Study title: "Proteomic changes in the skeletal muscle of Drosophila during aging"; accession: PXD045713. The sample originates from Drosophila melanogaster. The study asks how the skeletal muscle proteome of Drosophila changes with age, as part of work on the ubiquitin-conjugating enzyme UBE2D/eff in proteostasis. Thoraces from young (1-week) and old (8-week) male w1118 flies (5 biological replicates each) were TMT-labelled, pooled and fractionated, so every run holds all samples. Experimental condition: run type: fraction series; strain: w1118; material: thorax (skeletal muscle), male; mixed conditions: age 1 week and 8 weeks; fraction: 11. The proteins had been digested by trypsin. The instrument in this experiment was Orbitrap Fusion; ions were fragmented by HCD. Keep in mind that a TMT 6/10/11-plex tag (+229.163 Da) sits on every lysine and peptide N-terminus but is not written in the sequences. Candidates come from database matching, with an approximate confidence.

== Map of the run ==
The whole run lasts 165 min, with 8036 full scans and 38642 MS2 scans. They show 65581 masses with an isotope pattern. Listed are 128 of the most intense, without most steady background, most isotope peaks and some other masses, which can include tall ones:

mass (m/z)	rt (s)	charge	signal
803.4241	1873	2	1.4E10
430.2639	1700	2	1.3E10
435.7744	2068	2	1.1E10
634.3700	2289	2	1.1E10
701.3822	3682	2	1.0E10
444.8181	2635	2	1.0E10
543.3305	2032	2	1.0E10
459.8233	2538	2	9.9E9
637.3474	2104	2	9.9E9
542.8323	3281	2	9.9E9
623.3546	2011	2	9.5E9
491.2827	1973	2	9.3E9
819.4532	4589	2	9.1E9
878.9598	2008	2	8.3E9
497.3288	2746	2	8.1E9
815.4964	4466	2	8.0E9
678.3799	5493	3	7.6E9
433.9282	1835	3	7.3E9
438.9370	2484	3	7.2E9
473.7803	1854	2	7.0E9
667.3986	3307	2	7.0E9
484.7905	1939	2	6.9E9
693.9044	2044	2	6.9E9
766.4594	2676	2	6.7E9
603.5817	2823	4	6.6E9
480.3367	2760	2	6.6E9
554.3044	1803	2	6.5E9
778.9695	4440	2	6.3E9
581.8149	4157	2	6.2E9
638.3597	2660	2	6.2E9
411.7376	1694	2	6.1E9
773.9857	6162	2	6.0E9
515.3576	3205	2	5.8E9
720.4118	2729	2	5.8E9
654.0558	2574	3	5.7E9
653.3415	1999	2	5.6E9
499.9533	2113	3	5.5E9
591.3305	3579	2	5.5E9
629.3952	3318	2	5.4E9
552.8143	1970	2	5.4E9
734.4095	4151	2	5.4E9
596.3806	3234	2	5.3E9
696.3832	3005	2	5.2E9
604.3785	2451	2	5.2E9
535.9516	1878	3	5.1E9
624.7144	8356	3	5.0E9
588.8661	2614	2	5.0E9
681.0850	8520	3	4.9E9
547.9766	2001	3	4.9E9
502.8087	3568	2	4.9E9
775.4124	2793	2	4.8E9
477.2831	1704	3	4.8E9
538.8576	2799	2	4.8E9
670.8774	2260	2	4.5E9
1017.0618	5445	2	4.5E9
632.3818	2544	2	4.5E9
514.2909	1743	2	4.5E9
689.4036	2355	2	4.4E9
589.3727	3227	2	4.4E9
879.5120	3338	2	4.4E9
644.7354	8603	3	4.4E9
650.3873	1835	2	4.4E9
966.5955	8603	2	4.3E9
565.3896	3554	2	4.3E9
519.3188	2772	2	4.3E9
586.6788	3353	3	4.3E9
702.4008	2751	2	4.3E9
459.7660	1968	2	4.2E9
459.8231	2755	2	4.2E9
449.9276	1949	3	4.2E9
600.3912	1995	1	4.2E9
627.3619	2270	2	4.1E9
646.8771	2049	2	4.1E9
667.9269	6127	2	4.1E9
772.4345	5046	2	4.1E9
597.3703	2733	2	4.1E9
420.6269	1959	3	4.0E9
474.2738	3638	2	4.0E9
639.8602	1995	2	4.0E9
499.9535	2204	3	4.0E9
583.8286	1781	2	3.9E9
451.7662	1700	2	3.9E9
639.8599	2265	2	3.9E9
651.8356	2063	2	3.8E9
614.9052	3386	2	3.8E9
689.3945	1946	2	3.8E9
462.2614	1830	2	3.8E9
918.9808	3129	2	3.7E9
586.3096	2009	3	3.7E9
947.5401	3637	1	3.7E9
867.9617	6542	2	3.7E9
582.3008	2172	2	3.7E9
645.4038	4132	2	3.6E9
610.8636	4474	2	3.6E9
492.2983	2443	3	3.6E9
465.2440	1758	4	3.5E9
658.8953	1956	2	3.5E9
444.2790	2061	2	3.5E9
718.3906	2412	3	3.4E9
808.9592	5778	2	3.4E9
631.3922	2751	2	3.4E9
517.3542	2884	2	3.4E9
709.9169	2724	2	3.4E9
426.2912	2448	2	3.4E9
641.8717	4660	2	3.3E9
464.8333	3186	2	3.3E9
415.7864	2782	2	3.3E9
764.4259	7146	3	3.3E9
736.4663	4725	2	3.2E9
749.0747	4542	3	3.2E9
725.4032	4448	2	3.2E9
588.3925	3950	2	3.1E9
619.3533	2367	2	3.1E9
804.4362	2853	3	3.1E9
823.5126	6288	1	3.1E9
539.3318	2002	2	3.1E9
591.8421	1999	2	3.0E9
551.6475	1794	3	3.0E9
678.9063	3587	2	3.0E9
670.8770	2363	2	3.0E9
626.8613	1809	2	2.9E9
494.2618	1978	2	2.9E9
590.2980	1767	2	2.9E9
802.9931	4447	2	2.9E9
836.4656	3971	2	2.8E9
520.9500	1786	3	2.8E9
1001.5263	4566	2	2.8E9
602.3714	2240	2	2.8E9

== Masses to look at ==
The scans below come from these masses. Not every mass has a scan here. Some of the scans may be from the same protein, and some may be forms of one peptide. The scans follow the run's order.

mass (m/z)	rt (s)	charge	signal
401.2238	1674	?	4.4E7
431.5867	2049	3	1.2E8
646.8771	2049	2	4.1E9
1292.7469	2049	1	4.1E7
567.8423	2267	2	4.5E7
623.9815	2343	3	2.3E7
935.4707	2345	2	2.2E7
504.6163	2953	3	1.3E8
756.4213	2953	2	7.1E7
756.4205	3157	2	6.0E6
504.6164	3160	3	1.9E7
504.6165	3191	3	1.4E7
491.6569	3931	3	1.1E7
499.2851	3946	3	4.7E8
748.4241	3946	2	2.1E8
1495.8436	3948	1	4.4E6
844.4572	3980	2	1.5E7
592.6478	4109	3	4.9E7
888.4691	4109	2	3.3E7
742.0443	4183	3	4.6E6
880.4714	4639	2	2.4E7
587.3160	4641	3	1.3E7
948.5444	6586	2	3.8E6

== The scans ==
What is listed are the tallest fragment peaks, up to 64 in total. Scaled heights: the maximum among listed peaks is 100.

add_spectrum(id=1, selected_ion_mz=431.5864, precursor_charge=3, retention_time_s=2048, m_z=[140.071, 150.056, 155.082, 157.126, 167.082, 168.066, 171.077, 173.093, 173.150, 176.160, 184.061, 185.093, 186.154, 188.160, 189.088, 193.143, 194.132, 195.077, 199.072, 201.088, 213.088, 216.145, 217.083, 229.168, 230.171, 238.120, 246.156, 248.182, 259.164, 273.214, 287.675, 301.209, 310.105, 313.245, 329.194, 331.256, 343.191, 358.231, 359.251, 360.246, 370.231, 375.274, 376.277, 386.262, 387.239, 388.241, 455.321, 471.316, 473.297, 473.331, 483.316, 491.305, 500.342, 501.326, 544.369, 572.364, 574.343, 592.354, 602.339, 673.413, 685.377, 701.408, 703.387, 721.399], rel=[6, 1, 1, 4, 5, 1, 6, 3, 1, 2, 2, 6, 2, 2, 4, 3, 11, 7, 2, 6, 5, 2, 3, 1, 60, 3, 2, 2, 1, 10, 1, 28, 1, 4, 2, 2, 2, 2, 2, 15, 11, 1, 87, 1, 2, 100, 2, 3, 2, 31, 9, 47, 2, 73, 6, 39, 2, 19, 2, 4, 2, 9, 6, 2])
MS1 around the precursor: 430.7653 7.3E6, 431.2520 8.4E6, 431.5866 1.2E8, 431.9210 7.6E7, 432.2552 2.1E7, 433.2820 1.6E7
Assignment: ASLAETDK
How sure: 0.99
Next best: -
Explained peaks: 388.241 [b2+], 376.277 [y1+], 501.326 [b3+], 230.171 [tag ion], 491.305 [y2+], 572.364 [b4+], 473.331 [a3+], 301.209 [b1+], 592.354 [y3+], 360.246 [a2+], 370.231 [b2-H2O+], 273.214 [a1+], 483.316 [b3-H2O+], 701.408 [b5+], 544.369 [a4+], 201.088 [AE internal], 703.387 [y4-H2O+], 673.413 [a5+], 189.088 [TD-CO internal], 173.093 [AE-CO internal], 217.083 [TD internal], 199.072 [TD-H2O internal], 473.297 [y2-H2O+], 246.156 [y2++], 721.399 [y4+], 359.251 [y1-NH3+], 574.343 [y3-H2O+], 287.675 [y3-H2O++]

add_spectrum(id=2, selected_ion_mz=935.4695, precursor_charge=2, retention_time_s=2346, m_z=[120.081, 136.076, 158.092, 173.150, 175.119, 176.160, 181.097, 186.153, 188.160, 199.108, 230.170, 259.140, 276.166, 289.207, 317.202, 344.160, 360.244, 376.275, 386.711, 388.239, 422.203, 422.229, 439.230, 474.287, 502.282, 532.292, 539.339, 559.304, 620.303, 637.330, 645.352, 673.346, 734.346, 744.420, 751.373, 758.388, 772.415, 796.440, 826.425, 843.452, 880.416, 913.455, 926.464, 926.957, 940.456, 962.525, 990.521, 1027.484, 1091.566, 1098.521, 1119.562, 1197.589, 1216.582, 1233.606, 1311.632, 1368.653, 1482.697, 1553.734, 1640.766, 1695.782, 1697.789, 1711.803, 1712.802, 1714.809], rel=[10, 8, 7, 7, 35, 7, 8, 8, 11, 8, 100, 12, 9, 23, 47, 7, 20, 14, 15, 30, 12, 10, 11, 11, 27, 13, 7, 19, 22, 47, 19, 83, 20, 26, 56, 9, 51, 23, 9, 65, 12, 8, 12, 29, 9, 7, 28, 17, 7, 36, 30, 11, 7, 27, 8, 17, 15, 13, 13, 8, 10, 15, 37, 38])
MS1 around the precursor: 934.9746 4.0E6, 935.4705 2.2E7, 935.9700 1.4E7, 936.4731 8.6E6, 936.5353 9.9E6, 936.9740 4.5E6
Assignment: SANGNVAFENPTYTR
How sure: 0.99
Next best: -
Explained peaks: 230.170 [tag ion], 673.346 [b5+], 843.452 [b7+], 751.373 [y6+], 772.415 [b6+], 317.202 [b1+], 637.330 [y5+], 1098.521 [y9+], 175.119 [y1+], 388.239 [b2+], 1119.562 [b9+], 926.957 [prec-NH3++], 990.521 [b8+], 502.282 [b3+], 1233.606 [b10+], 744.420 [a6+], 289.207 [a1+], 620.303 [y5-NH3+], 734.346 [y6-NH3+], 360.244 [a2+], 645.352 [a5+], 559.304 [b4+], 1368.653 [y12+], 1027.484 [y8+], 1482.697 [y13+], 1553.734 [y14+], 926.464 [prec-H2O++], 422.203 [y3-NH3+], 880.416 [y7+], 259.140 [y2-NH3+], 1197.589 [y10+], 474.287 [a3+], 439.230 [y3+], 120.081 [Imm-F], 276.166 [y2+], 826.425 [b7-NH3+], 136.076 [Imm-Y], 199.108 [PT internal], 1311.632 [y11+], 181.097 [PT-H2O internal], 962.525 [a8+], 1091.566 [a9+], 158.092 [y1-NH3+], 1216.582 [b10-NH3+]

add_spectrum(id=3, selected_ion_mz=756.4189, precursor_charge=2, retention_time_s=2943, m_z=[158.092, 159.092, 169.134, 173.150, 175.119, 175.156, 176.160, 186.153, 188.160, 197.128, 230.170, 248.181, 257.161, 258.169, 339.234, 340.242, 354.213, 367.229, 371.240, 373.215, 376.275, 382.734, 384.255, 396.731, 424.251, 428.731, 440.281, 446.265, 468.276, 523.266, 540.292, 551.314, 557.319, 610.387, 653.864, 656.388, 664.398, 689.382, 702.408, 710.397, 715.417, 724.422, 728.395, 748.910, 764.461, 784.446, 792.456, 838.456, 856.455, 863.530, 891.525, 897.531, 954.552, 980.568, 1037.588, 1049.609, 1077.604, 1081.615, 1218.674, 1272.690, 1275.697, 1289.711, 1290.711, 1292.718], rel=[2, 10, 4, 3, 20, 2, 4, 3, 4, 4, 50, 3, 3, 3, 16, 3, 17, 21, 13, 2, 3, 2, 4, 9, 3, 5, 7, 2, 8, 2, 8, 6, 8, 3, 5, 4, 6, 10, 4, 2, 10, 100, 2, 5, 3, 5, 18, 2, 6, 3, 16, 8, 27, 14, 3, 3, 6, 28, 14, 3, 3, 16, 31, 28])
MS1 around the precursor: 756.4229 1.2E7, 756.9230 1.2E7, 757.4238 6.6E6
Assignment: HTM[+15.9949]LQVWPVR
How sure: 0.99
Next best: -
Explained peaks: 724.422 [prec-CH4SO++], 230.170 [tag ion], 1081.615 [y9-CH4SO+], 367.229 [b1+], 175.119 [y1+], 792.456 [b5-CH4SO+], 354.213 [y3-NH3+], 339.234 [a1+], 891.525 [b6-CH4SO+], 980.568 [y8-CH4SO+], 371.240 [y3+], 159.092 [Imm-W], 557.319 [y4+], 468.276 [b2+], 540.292 [y4-NH3+], 897.531 [y7+], 440.281 [a2+], 664.398 [b4-CH4SO+], 1077.604 [b7-CH4SO+], 551.314 [b3-CH4SO+], 856.455 [b5+], 784.446 [y6+], 428.731 [b5++], 656.388 [y5+], 257.161 [y2-NH3+], 728.395 [b4+], 158.092 [y1-NH3+]

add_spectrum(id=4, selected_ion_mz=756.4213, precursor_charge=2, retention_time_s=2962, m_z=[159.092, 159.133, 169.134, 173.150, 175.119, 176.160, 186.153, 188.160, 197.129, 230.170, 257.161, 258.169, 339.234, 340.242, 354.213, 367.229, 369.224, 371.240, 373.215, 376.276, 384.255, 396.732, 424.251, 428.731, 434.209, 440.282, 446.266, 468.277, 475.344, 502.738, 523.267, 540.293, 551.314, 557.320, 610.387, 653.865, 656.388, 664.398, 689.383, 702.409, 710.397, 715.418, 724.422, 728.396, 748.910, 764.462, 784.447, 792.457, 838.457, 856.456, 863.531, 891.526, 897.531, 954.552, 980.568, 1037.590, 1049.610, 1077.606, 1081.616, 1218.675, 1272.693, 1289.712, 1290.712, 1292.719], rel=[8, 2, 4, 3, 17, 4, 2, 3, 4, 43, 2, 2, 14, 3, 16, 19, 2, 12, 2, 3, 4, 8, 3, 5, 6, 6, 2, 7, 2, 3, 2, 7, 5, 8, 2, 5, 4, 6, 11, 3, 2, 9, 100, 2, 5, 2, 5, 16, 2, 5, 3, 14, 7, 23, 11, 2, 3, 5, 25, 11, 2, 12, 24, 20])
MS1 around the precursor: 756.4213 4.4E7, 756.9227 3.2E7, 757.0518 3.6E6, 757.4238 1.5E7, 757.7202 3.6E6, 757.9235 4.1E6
The same precursor as scan 3 and at about the same time. Recurring here: that scan's b5+, b5++, y1+, y3+, y4+, y5+, y6+ and y7+.
Assignment: HTM[+15.9949]LQVWPVR
How sure: 0.99
Next best: -
Explained peaks: 724.422 [prec-CH4SO++], 230.170 [tag ion], 1081.616 [y9-CH4SO+], 367.229 [b1+], 175.119 [y1+], 792.457 [b5-CH4SO+], 354.213 [y3-NH3+], 891.526 [b6-CH4SO+], 339.234 [a1+], 371.240 [y3+], 980.568 [y8-CH4SO+], 159.092 [Imm-W], 557.320 [y4+], 468.277 [b2+], 540.293 [y4-NH3+], 897.531 [y7+], 664.398 [b4-CH4SO+], 440.282 [a2+], 551.314 [b3-CH4SO+], 1077.606 [b7-CH4SO+], 784.447 [y6+], 428.731 [b5++], 856.456 [b5+], 656.388 [y5+], 728.396 [b4+], 257.161 [y2-NH3+]

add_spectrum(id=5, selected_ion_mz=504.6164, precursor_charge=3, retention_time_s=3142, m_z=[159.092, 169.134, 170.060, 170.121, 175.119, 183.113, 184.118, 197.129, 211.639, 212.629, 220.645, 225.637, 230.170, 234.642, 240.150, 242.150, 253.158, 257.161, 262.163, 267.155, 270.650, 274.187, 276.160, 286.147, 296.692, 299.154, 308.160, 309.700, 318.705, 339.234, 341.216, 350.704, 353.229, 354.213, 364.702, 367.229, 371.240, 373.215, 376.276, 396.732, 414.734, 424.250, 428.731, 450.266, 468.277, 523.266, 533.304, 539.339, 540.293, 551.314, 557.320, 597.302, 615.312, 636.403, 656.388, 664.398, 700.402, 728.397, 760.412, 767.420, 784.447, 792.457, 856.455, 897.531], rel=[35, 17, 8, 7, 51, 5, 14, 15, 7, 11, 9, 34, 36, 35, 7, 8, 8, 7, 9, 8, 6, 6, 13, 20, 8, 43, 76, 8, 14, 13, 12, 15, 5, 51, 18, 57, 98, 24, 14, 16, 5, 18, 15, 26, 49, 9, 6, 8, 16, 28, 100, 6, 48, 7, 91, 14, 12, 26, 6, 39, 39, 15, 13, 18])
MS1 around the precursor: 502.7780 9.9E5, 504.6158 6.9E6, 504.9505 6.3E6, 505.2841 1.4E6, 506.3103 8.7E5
The same neutral mass as scan 4, at another charge, but 3 min later. The peaks in common include scan 4's b5+, b5++, y1+, y3+, y4+, y5+, y6+ and y7+.
Assignment: HTM[+15.9949]LQVWPVR
How sure: 0.99
Next best: -
Explained peaks: 557.320 [y4+], 371.240 [y3+], 656.388 [y5+], 308.160 [b3++], 367.229 [b1+], 175.119 [y1+], 354.213 [y3-NH3+], 468.277 [b2+], 615.312 [b3+], 299.154 [b3-H2O++], 767.420 [y6-NH3+], 784.447 [y6+], 230.170 [tag ion], 234.642 [b2++], 159.092 [Imm-W], 225.637 [b2-H2O++], 551.314 [b3-CH4SO+], 450.266 [b2-H2O+], 728.397 [b4+], 364.702 [b4++], 897.531 [y7+], 169.134 [PV-CO internal], 540.293 [y4-NH3+], 428.731 [b5++], 197.129 [PV internal], 792.457 [b5-CH4SO+], 664.398 [b4-CH4SO+], 184.118 [b1++], 856.455 [b5+], 339.234 [a1+], 341.216 [LQV internal], 700.402 [a4+], 242.150 [LQ internal], 257.161 [y2-NH3+], 274.187 [y2+], 597.302 [b3-H2O+], 270.650 [y4-NH3++], 353.229 [y3-H2O+]

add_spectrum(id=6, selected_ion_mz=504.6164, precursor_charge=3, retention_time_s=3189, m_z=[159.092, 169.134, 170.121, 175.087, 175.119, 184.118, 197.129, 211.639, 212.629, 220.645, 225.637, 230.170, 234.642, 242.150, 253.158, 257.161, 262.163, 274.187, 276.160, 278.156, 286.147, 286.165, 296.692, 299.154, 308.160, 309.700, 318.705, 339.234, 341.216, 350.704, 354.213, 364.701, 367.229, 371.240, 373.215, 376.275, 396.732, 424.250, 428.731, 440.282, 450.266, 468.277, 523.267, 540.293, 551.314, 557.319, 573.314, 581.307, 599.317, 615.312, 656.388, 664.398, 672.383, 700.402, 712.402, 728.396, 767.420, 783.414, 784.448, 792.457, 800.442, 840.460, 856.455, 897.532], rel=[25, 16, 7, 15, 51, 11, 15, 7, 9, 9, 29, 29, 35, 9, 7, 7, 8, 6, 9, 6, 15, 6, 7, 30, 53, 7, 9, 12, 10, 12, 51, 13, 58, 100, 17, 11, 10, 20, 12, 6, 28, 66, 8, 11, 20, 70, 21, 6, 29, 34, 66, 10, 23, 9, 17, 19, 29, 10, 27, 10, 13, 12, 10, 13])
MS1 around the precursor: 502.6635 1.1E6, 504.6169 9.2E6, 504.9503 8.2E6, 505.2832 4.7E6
Same precursor as scan 5. The peaks in common include that scan's b5++, y1+, y2+, y3+, y4+, y5+, y6+ and y7+.
Assignment: HTM[+15.9949]LQVWPVR
How sure: 0.99
Next best: -
Explained peaks: 371.240 [y3+], 557.319 [y4+], 656.388 [y5+], 468.277 [b2+], 367.229 [b1+], 308.160 [b3++], 354.213 [y3-NH3+], 175.119 [y1+], 234.642 [b2++], 615.312 [b3+], 299.154 [b3-H2O++], 230.170 [tag ion], 767.420 [y6-NH3+], 225.637 [b2-H2O++], 450.266 [b2-H2O+], 784.448 [y6+], 159.092 [Imm-W], 573.314 [y9++], 551.314 [b3-CH4SO+], 728.396 [b4+], 169.134 [PV-CO internal], 197.129 [PV internal], 364.701 [b4++], 897.532 [y7+], 339.234 [a1+], 428.731 [b5++], 540.293 [y4-NH3+], 184.118 [b1++], 341.216 [LQV internal], 664.398 [b4-CH4SO+], 792.457 [b5-CH4SO+], 856.455 [b5+], 700.402 [a4+], 242.150 [LQ internal], 257.161 [y2-NH3+], 274.187 [y2+], 440.282 [a2+]

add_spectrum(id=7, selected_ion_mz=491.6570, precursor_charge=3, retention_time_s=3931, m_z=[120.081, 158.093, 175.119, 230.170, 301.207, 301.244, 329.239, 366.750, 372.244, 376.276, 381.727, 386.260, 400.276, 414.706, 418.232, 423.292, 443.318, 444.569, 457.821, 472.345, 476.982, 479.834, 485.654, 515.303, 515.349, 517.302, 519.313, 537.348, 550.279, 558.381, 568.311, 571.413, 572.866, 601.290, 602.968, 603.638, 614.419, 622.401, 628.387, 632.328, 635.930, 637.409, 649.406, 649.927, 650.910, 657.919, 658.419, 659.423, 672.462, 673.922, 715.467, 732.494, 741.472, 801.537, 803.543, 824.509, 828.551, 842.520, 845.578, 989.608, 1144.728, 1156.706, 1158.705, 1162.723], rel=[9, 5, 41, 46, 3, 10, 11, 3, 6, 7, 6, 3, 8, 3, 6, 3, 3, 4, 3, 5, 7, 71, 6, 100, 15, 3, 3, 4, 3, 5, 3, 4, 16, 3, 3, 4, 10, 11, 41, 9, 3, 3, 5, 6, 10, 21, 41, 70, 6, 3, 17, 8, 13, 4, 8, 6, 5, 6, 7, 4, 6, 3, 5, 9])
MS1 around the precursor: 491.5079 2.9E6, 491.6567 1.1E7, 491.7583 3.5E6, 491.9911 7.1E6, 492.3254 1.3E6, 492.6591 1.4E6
Assignment: GEVLITVRK
How sure: 0.75
Next best: -
Explained peaks: 515.303 [b3+], 479.834 [y6++], 230.170 [tag ion], 628.387 [b4+], 715.467 [y4-NH3+], 515.349 [y2-NH3+], 741.472 [b5+], 614.419 [y3-NH3+], 732.494 [y4+], 845.578 [y5+], 376.276 [y1+], 842.520 [b6+], 824.509 [b6-H2O+], 485.654 [prec-H2O+++], 828.551 [y5-NH3+], 366.750 [y4++], 423.292 [y5++]

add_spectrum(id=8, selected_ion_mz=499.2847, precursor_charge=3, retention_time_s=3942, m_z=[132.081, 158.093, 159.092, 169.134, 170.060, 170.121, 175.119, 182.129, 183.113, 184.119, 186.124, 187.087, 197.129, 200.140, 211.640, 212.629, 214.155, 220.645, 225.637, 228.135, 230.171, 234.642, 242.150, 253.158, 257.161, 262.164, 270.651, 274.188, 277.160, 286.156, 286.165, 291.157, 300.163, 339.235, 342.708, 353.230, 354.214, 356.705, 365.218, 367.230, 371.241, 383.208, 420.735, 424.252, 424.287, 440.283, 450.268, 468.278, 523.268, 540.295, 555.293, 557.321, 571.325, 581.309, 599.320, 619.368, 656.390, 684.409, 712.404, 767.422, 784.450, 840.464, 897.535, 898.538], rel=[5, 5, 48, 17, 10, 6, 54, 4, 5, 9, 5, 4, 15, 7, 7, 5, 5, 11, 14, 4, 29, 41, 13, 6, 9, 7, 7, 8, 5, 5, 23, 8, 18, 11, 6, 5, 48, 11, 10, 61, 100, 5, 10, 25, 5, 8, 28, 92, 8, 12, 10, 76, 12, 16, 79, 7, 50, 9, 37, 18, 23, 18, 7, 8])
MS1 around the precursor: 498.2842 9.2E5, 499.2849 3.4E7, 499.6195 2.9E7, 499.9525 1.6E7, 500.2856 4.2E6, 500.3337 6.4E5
Against scan 3, this peptide measures about 15.99 Da lighter. Shared peaks include scan 3's b1+, b2+, y1+, y3+, y4+, y5+, y6+ and y7+. Shifted by that mass, divided by the ion's charge: that scan's b4+ to 712.404, b5+ to 840.464, b5++ to 420.735.
Assignment: HTMLQVWPVR
How sure: 0.99
Next best: -
Explained peaks: 371.241 [y3+], 468.278 [b2+], 599.320 [b3+], 557.321 [y4+], 367.230 [b1+], 175.119 [y1+], 656.390 [y5+], 159.092 [Imm-W], 354.214 [y3-NH3+], 234.642 [b2++], 712.404 [b4+], 230.171 [tag ion], 450.268 [b2-H2O+], 784.450 [y6+], 840.464 [b5+], 300.163 [b3++], 767.422 [y6-NH3+], 169.134 [PV-CO internal], 581.309 [b3-H2O+], 197.129 [PV internal], 225.637 [b2-H2O++], 242.150 [LQ internal], 540.295 [y4-NH3+], 571.325 [a3+], 339.235 [a1+], 356.705 [b4++], 420.735 [b5++], 184.119 [b1++], 684.409 [a4+], 257.161 [y2-NH3+], 274.188 [y2+], 898.538 [y7+ M+1], 440.283 [a2+], 291.157 [b3-H2O++], 200.140 [QV-CO internal], 897.535 [y7+], 270.651 [y4-NH3++], 353.230 [y3-H2O+], 158.093 [y1-NH3+], 214.155 [LQ-CO internal], 286.156 [VW internal], 186.124 [y3++], 383.208 [VWP internal], 228.135 [QV internal]

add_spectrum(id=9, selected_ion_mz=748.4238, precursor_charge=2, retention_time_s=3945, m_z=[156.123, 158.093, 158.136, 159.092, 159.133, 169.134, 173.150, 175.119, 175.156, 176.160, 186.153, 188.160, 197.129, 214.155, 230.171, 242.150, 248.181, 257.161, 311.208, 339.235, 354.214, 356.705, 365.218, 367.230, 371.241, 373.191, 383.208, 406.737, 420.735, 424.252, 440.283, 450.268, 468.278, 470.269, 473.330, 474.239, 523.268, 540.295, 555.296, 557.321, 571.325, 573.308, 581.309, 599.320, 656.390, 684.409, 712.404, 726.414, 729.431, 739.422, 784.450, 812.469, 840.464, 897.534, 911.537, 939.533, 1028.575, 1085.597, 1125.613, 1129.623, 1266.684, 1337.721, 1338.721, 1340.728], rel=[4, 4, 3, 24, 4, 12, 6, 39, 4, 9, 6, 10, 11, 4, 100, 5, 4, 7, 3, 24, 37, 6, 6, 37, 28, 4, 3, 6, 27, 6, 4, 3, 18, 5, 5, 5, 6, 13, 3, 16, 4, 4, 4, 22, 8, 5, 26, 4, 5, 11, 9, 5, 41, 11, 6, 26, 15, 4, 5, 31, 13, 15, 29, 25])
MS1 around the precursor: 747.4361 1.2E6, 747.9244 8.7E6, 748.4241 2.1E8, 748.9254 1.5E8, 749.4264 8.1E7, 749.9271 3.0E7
The same neutral mass as scan 8, in a different charge state and at about the same time. Shared peaks include scan 8's b5+, b5++, y1+, y3+, y4+, y5+, y6+ and y7+.
Assignment: HTMLQVWPVR
How sure: 0.99
Next best: -
Explained peaks: 230.171 [tag ion], 840.464 [b5+], 175.119 [y1+], 354.214 [y3-NH3+], 367.230 [b1+], 1129.623 [y9+], 371.241 [y3+], 420.735 [b5++], 939.533 [b6+], 712.404 [b4+], 339.235 [a1+], 159.092 [Imm-W], 599.320 [b3+], 468.278 [b2+], 557.321 [y4+], 1028.575 [y8+], 540.295 [y4-NH3+], 169.134 [PV-CO internal], 739.422 [prec-H2O++], 897.534 [y7+], 197.129 [PV internal], 784.450 [y6+], 656.390 [y5+], 257.161 [y2-NH3+], 911.537 [a6+], 812.469 [a5+], 242.150 [LQ internal], 1125.613 [b7+], 474.239 [TMLQ internal], 470.269 [b6++], 684.409 [a4+], 158.093 [y1-NH3+], 581.309 [b3-H2O+], 440.283 [a2+], 373.191 [MLQ internal], 571.325 [a3+], 214.155 [LQ-CO internal], 383.208 [VWP internal], 450.268 [b2-H2O+]

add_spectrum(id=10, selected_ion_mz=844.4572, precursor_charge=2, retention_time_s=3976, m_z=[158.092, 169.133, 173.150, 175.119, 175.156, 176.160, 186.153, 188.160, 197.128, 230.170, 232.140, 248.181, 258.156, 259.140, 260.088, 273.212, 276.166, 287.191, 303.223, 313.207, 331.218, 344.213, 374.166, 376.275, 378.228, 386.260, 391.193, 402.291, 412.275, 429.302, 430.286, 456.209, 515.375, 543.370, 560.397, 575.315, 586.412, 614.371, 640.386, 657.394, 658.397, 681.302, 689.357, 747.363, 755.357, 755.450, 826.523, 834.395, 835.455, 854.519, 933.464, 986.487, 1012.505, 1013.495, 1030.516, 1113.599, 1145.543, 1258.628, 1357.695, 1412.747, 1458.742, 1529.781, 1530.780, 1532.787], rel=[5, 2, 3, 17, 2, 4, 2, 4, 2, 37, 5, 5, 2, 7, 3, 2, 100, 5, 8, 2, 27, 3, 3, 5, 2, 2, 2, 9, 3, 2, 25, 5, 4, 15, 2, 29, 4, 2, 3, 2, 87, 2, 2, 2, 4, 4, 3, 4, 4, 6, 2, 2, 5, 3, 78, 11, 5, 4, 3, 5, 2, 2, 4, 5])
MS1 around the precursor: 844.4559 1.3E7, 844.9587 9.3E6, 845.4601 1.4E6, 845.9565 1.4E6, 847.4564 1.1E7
Assignment: TVLDPVSGDLADTR
How sure: 0.99
Next best: -
Explained peaks: 276.166 [y2+], 658.397 [b4+], 1030.516 [y10+], 230.170 [tag ion], 575.315 [y5+], 331.218 [b1+], 430.286 [b2+], 175.119 [y1+], 543.370 [b3+], 1113.599 [b9+], 402.291 [a2+], 303.223 [a1+], 259.140 [y2-NH3+], 854.519 [b6+], 1145.543 [y11+], 158.092 [y1-NH3+], 456.209 [PVSGD internal], 1412.747 [b12+], 1012.505 [y10-H2O+], 1258.628 [y12+], 834.395 [y8+], 835.455 [prec-H2O++], 755.450 [b5+], 515.375 [a3+], 412.275 [b2-H2O+], 260.088 [SGD internal], 1357.695 [y13+], 1013.495 [y10-NH3+], 374.166 [y3-NH3+], 640.386 [b4-H2O+], 826.523 [a6+], 747.363 [y7+], 391.193 [y3+], 169.133 [PV-CO internal], 258.156 [y2-H2O+], 197.128 [PV internal], 933.464 [y9+]

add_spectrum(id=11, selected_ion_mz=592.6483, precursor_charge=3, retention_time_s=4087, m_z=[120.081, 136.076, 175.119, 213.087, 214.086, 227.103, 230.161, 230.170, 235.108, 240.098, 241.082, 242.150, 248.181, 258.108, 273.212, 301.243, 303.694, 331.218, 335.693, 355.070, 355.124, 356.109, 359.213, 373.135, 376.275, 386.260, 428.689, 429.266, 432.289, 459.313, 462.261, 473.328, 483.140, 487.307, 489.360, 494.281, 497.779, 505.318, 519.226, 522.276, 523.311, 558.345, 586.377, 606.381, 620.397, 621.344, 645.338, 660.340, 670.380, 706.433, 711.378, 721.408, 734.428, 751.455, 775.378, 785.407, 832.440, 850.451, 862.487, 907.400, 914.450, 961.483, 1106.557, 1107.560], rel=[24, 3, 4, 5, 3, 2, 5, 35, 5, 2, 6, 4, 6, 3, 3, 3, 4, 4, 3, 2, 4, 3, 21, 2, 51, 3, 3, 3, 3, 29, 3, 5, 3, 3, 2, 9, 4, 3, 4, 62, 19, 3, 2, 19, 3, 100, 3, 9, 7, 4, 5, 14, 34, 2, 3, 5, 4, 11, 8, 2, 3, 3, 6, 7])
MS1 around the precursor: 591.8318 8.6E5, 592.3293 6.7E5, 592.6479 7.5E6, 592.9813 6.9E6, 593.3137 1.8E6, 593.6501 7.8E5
Assignment: EYVIQEDFM[+15.9949]K
How sure: 0.99
Next best: -
Explained peaks: 621.344 [b3+], 522.276 [b2+], 376.275 [y1+], 230.170 [tag ion], 734.428 [b4+], 459.313 [y2-CH4SO+], 120.081 [Imm-F], 359.213 [b1+], 606.381 [y3-CH4SO+], 523.311 [y2+], 721.408 [y4-CH4SO+], 850.451 [y5-CH4SO+], 494.281 [a2+], 862.487 [b5+], 670.380 [y3+], 1107.560 [b7+ M+1], 1106.557 [b7+], 785.407 [y4+], 331.218 [a1+], 303.694 [y3-CH4SO++], 355.124 [QED-H2O internal], 242.150 [IQ internal], 706.433 [a4+], 914.450 [y5+], 258.108 [QE internal], 136.076 [Imm-Y], 335.693 [y3++], 240.098 [QE-H2O internal], 373.135 [QED internal]

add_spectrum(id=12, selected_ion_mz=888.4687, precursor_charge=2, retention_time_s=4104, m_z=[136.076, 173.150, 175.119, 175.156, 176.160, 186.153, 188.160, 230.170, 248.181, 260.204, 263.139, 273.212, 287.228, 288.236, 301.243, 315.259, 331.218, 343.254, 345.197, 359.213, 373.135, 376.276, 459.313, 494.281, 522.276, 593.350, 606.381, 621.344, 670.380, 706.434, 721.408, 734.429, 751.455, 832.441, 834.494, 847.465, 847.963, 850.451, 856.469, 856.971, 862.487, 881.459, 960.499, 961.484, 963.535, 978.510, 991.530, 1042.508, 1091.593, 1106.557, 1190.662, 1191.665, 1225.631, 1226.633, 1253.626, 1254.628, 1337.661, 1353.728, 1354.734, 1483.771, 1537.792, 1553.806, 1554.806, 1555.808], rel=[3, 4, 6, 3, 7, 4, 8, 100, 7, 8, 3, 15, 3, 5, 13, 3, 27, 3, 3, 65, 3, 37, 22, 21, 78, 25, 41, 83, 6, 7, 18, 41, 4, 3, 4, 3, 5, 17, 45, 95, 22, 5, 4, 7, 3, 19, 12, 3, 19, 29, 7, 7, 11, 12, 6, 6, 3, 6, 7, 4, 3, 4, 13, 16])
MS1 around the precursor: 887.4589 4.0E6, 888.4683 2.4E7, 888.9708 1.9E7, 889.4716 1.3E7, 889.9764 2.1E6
Same neutral mass as scan 11, in a different charge state and at about the same time. Recurring here: that scan's b1+, b2+, b3+, b4+, b5+, b7+, y1+ and y3+.
Assignment: EYVIQEDFM[+15.9949]K
How sure: 0.99
Next best: -
Explained peaks: 230.170 [tag ion], 621.344 [b3+], 522.276 [b2+], 359.213 [b1+], 856.469 [prec-CH4SO++], 606.381 [y3-CH4SO+], 734.429 [b4+], 376.276 [y1+], 1106.557 [b7+], 331.218 [a1+], 593.350 [a3+], 862.487 [b5+], 459.313 [y2-CH4SO+], 494.281 [a2+], 1091.593 [y7-CH4SO+], 978.510 [y6-CH4SO+], 721.408 [y4-CH4SO+], 850.451 [y5-CH4SO+], 991.530 [b6+], 1226.633 [a8+ M+1], 1225.631 [a8+], 1191.665 [y8-CH4SO+ M+1], 1190.662 [y8-CH4SO+], 706.434 [a4+], 1354.734 [y9-CH4SO+ M+1], 670.380 [y3+], 1254.628 [b8+ M+1], 1353.728 [y9-CH4SO+], 1253.626 [b8+], 834.494 [a5+], 963.535 [a6+], 136.076 [Imm-Y], 263.139 [YV internal], 1042.508 [y6+], 373.135 [QED internal]

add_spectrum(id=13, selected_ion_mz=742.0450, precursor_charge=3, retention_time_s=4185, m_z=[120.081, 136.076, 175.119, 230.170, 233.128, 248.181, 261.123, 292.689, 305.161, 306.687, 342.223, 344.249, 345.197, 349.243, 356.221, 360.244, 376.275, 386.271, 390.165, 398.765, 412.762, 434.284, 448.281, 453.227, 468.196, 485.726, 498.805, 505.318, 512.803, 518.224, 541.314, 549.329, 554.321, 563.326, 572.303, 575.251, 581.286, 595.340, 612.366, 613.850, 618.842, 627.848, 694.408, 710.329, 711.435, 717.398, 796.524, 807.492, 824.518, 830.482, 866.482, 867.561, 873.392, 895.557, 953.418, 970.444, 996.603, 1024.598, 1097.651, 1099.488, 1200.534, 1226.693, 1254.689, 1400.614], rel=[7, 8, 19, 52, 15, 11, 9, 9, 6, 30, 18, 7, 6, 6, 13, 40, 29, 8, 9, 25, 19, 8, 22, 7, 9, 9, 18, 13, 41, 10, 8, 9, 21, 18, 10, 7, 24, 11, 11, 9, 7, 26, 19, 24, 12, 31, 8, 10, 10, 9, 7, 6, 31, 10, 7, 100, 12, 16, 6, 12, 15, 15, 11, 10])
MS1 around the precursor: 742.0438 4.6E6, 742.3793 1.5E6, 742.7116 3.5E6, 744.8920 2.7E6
Assignment: RPEVIAETEPYEQMFR
How sure: 0.99
Next best: -
Explained peaks: 970.444 [y7+], 230.170 [tag ion], 512.803 [b7++], 873.392 [y6+], 306.687 [b3++], 627.848 [b9++], 710.329 [y5+], 581.286 [y4+], 448.281 [b6++], 554.321 [b8-H2O++], 694.408 [b4-NH3+], 412.762 [b5++], 175.119 [y1+], 563.326 [b8++], 1024.598 [b7+], 1200.534 [y9+], 1226.693 [a9+], 233.128 [PY-CO internal], 356.221 [b4++], 1099.488 [y8+], 711.435 [b4+], 996.603 [a7+], 595.340 [b3-NH3+], 612.366 [b3+], 1254.689 [b9+], 824.518 [b5+], 895.557 [b6+], 518.224 [PYEQ internal], 807.492 [b5-NH3+], 1400.614 [y11+], 390.165 [EPY internal], 485.726 [y7++], 261.123 [PY internal], 136.076 [Imm-Y], 386.271 [b1+], 796.524 [a5+], 618.842 [b9-H2O++], 453.227 [y3+], 120.081 [Imm-F], 953.418 [y7-NH3+], 305.161 [y2-NH3+], 867.561 [a6+]

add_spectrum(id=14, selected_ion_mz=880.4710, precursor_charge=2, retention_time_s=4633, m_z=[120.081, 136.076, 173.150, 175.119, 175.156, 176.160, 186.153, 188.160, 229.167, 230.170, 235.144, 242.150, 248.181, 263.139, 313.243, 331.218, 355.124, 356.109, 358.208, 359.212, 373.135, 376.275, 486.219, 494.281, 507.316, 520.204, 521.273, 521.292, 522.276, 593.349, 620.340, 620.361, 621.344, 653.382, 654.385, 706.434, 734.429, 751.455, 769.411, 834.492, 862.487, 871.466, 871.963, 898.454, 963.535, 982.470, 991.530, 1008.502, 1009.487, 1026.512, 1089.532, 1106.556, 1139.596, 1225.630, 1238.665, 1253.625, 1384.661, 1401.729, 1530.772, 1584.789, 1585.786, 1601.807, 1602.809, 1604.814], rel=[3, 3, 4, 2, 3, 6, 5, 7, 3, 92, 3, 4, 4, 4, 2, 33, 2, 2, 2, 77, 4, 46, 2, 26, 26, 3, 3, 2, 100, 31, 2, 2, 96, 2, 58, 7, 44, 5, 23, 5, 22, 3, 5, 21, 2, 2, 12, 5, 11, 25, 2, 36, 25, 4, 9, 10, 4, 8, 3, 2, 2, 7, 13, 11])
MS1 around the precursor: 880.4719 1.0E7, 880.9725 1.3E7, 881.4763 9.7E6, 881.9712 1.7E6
Compared with scan 12, this peptide measures about 16.00 Da lighter. Shared peaks include scan 12's b2+, b3+, b4+, b5+, b6+, b7+, b8+ and y1+. Shifted by that mass: that scan's y3+ to 654.385, y6+ to 1026.512.
Assignment: EYVIQEDFMK
How sure: 0.99
Next best: -
Explained peaks: 522.276 [b2+], 621.344 [b3+], 230.170 [tag ion], 359.212 [b1+], 654.385 [y3+], 376.275 [y1+], 734.429 [b4+], 1106.556 [b7+], 331.218 [a1+], 593.349 [a3+], 507.316 [y2+], 494.281 [a2+], 1026.512 [y6+], 1139.596 [y7+], 769.411 [y4+], 862.487 [b5+], 898.454 [y5+], 991.530 [b6+], 1009.487 [y6-NH3+], 1253.625 [b8+], 1238.665 [y8+], 1401.729 [y9+], 706.434 [a4+], 1008.502 [y6-H2O+], 834.492 [a5+], 871.963 [prec-NH3++], 373.135 [QED internal], 263.139 [YV internal], 1384.661 [b9+], 242.150 [IQ internal], 1225.630 [a8+], 235.144 [YV-CO internal], 120.081 [Imm-F], 871.466 [prec-H2O++], 136.076 [Imm-Y], 520.204 [QEDF internal], 1089.532 [b7-NH3+], 963.535 [a6+], 486.219 [IQED internal], 355.124 [QED-H2O internal]

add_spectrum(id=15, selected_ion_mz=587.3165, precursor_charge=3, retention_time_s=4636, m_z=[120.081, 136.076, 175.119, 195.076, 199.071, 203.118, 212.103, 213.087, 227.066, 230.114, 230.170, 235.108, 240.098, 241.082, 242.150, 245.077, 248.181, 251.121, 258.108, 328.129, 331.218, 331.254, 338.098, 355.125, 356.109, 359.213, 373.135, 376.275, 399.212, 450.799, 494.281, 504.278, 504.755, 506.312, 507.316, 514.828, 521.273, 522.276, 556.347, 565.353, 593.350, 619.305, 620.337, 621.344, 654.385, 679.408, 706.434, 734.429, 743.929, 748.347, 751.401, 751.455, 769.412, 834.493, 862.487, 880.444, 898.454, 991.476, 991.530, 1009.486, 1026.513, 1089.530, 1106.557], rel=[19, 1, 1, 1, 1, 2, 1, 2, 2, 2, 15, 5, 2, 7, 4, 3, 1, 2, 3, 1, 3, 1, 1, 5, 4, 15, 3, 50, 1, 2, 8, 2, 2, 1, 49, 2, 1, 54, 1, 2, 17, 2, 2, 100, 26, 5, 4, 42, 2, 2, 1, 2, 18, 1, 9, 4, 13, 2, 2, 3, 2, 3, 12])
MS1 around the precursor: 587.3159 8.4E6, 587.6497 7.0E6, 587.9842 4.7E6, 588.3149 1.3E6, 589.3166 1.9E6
Same neutral mass as scan 14, at another charge and at about the same time. Recurring here: scan 14's b6+, b7+, y1+, y2+, y3+, y4+, y5+ and y6+.
Assignment: EYVIQEDFMK
How sure: 0.99
Next best: -
Explained peaks: 621.344 [b3+], 522.276 [b2+], 376.275 [y1+], 507.316 [y2+], 734.429 [b4+], 654.385 [y3+], 120.081 [Imm-F], 769.412 [y4+], 593.350 [a3+], 359.213 [b1+], 230.170 [tag ion], 898.454 [y5+], 1106.557 [b7+], 862.487 [b5+], 494.281 [a2+], 355.125 [QED-H2O internal], 242.150 [IQ internal], 706.434 [a4+], 880.444 [y5-H2O+], 373.135 [QED internal], 258.108 [QE internal], 1009.486 [y6-NH3+], 331.218 [a1+], 245.077 [ED internal], 1089.530 [b7-NH3+], 504.278 [YVIQ internal], 227.066 [ED-H2O internal], 504.755 [y6-H2O++], 1026.513 [y6+], 991.530 [b6+], 240.098 [QE-H2O internal], 230.114 [QE-CO internal], 834.493 [a5+], 136.076 [Imm-Y], 751.401 [y4-H2O+]

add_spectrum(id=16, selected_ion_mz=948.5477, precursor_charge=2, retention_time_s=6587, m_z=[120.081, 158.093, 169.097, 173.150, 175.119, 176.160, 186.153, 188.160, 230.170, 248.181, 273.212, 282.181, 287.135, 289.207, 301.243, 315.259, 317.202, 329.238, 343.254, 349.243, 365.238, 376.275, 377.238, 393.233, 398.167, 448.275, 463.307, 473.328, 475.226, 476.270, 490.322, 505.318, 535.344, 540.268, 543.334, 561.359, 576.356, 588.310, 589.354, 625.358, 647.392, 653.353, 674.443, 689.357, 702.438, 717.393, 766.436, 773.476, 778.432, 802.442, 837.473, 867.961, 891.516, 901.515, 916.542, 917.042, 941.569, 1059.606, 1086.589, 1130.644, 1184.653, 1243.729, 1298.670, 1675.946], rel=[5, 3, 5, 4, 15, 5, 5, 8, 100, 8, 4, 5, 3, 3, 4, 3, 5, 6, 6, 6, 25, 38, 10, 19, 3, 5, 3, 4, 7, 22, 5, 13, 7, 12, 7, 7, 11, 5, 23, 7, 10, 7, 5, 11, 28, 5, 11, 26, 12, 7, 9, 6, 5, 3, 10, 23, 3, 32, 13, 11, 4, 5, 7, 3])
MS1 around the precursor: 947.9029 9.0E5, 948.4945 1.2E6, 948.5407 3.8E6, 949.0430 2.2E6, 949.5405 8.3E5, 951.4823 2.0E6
Assignment: YM[+15.9949]ILAPAIMAAEK
How sure: 0.90
Next best: -
Explained peaks: 230.170 [tag ion], 376.275 [y1+], 1059.606 [y8+], 702.438 [b4-CH4SO+], 773.476 [b5-CH4SO+], 365.238 [a1+], 589.354 [b3-CH4SO+], 476.270 [b2-CH4SO+], 393.233 [b1+], 505.318 [y2+], 778.432 [y5+], 540.268 [b2+], 576.356 [y3+], 766.436 [b4+], 1130.644 [y9+], 647.392 [y4+], 916.542 [prec-CH4SO++], 837.473 [b5+], 625.358 [a3+], 653.353 [b3+], 891.516 [y6+], 1243.729 [y10+], 282.181 [LAP internal], 941.569 [b7-CH4SO+]

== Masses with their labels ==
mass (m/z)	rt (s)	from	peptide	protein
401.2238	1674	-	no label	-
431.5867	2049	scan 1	ASLAETDK	Vha68-2 (or a close relative)
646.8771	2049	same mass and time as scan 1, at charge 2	ASLAETDK	Vha68-2 (or a close relative)
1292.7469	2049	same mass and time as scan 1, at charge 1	ASLAETDK	Vha68-2 (or a close relative)
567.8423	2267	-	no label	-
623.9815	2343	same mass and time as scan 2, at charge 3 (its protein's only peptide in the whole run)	SANGNVAFENPTYTR	Uncharacterized protein, isoform B (Q7KUK9) (rests on one peptide)
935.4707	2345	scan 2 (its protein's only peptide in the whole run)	SANGNVAFENPTYTR	Uncharacterized protein, isoform B (Q7KUK9) (rests on one peptide)
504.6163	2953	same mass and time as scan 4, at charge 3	HTM[+15.9949]LQVWPVR	Vha68-2 (or a close relative)
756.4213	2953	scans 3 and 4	HTM[+15.9949]LQVWPVR	Vha68-2 (or a close relative)
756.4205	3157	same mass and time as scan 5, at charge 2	HTM[+15.9949]LQVWPVR	Vha68-2 (or a close relative)
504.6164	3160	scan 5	HTM[+15.9949]LQVWPVR	Vha68-2 (or a close relative)
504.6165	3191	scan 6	HTM[+15.9949]LQVWPVR	Vha68-2 (or a close relative)
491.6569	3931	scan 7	GEVLITVRK (uncertain)	-
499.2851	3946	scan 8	HTMLQVWPVR	Vha68-2 (or a close relative)
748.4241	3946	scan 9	HTMLQVWPVR	Vha68-2 (or a close relative)
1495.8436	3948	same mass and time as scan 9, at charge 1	HTMLQVWPVR	Vha68-2 (or a close relative)
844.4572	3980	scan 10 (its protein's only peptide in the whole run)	TVLDPVSGDLADTR	Sf3b3 (rests on one peptide)
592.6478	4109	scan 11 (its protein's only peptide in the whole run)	EYVIQEDFM[+15.9949]K	Rpt4-RA (rests on one peptide)
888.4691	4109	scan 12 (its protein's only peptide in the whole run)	EYVIQEDFM[+15.9949]K	Rpt4-RA (rests on one peptide)
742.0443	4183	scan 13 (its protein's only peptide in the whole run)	RPEVIAETEPYEQMFR	IP12781p (Q9VW01) (rests on one peptide)
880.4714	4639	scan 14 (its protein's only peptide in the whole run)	EYVIQEDFMK	Rpt4-RA (rests on one peptide)
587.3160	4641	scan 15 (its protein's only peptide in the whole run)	EYVIQEDFMK	Rpt4-RA (rests on one peptide)
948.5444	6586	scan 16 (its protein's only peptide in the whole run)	YM[+15.9949]ILAPAIMAAEK	Mhc (rests on one peptide)

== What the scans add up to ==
- Scans 1, 3, 4, 5, 6, 8 and 9: 2 peptides of V-type proton ATPase catalytic subunit A isoform 2 (Vha68-2, Q27331). These scans cover residues 200-209 and 496-503 of its 614 residues. Each could also come from a close relative.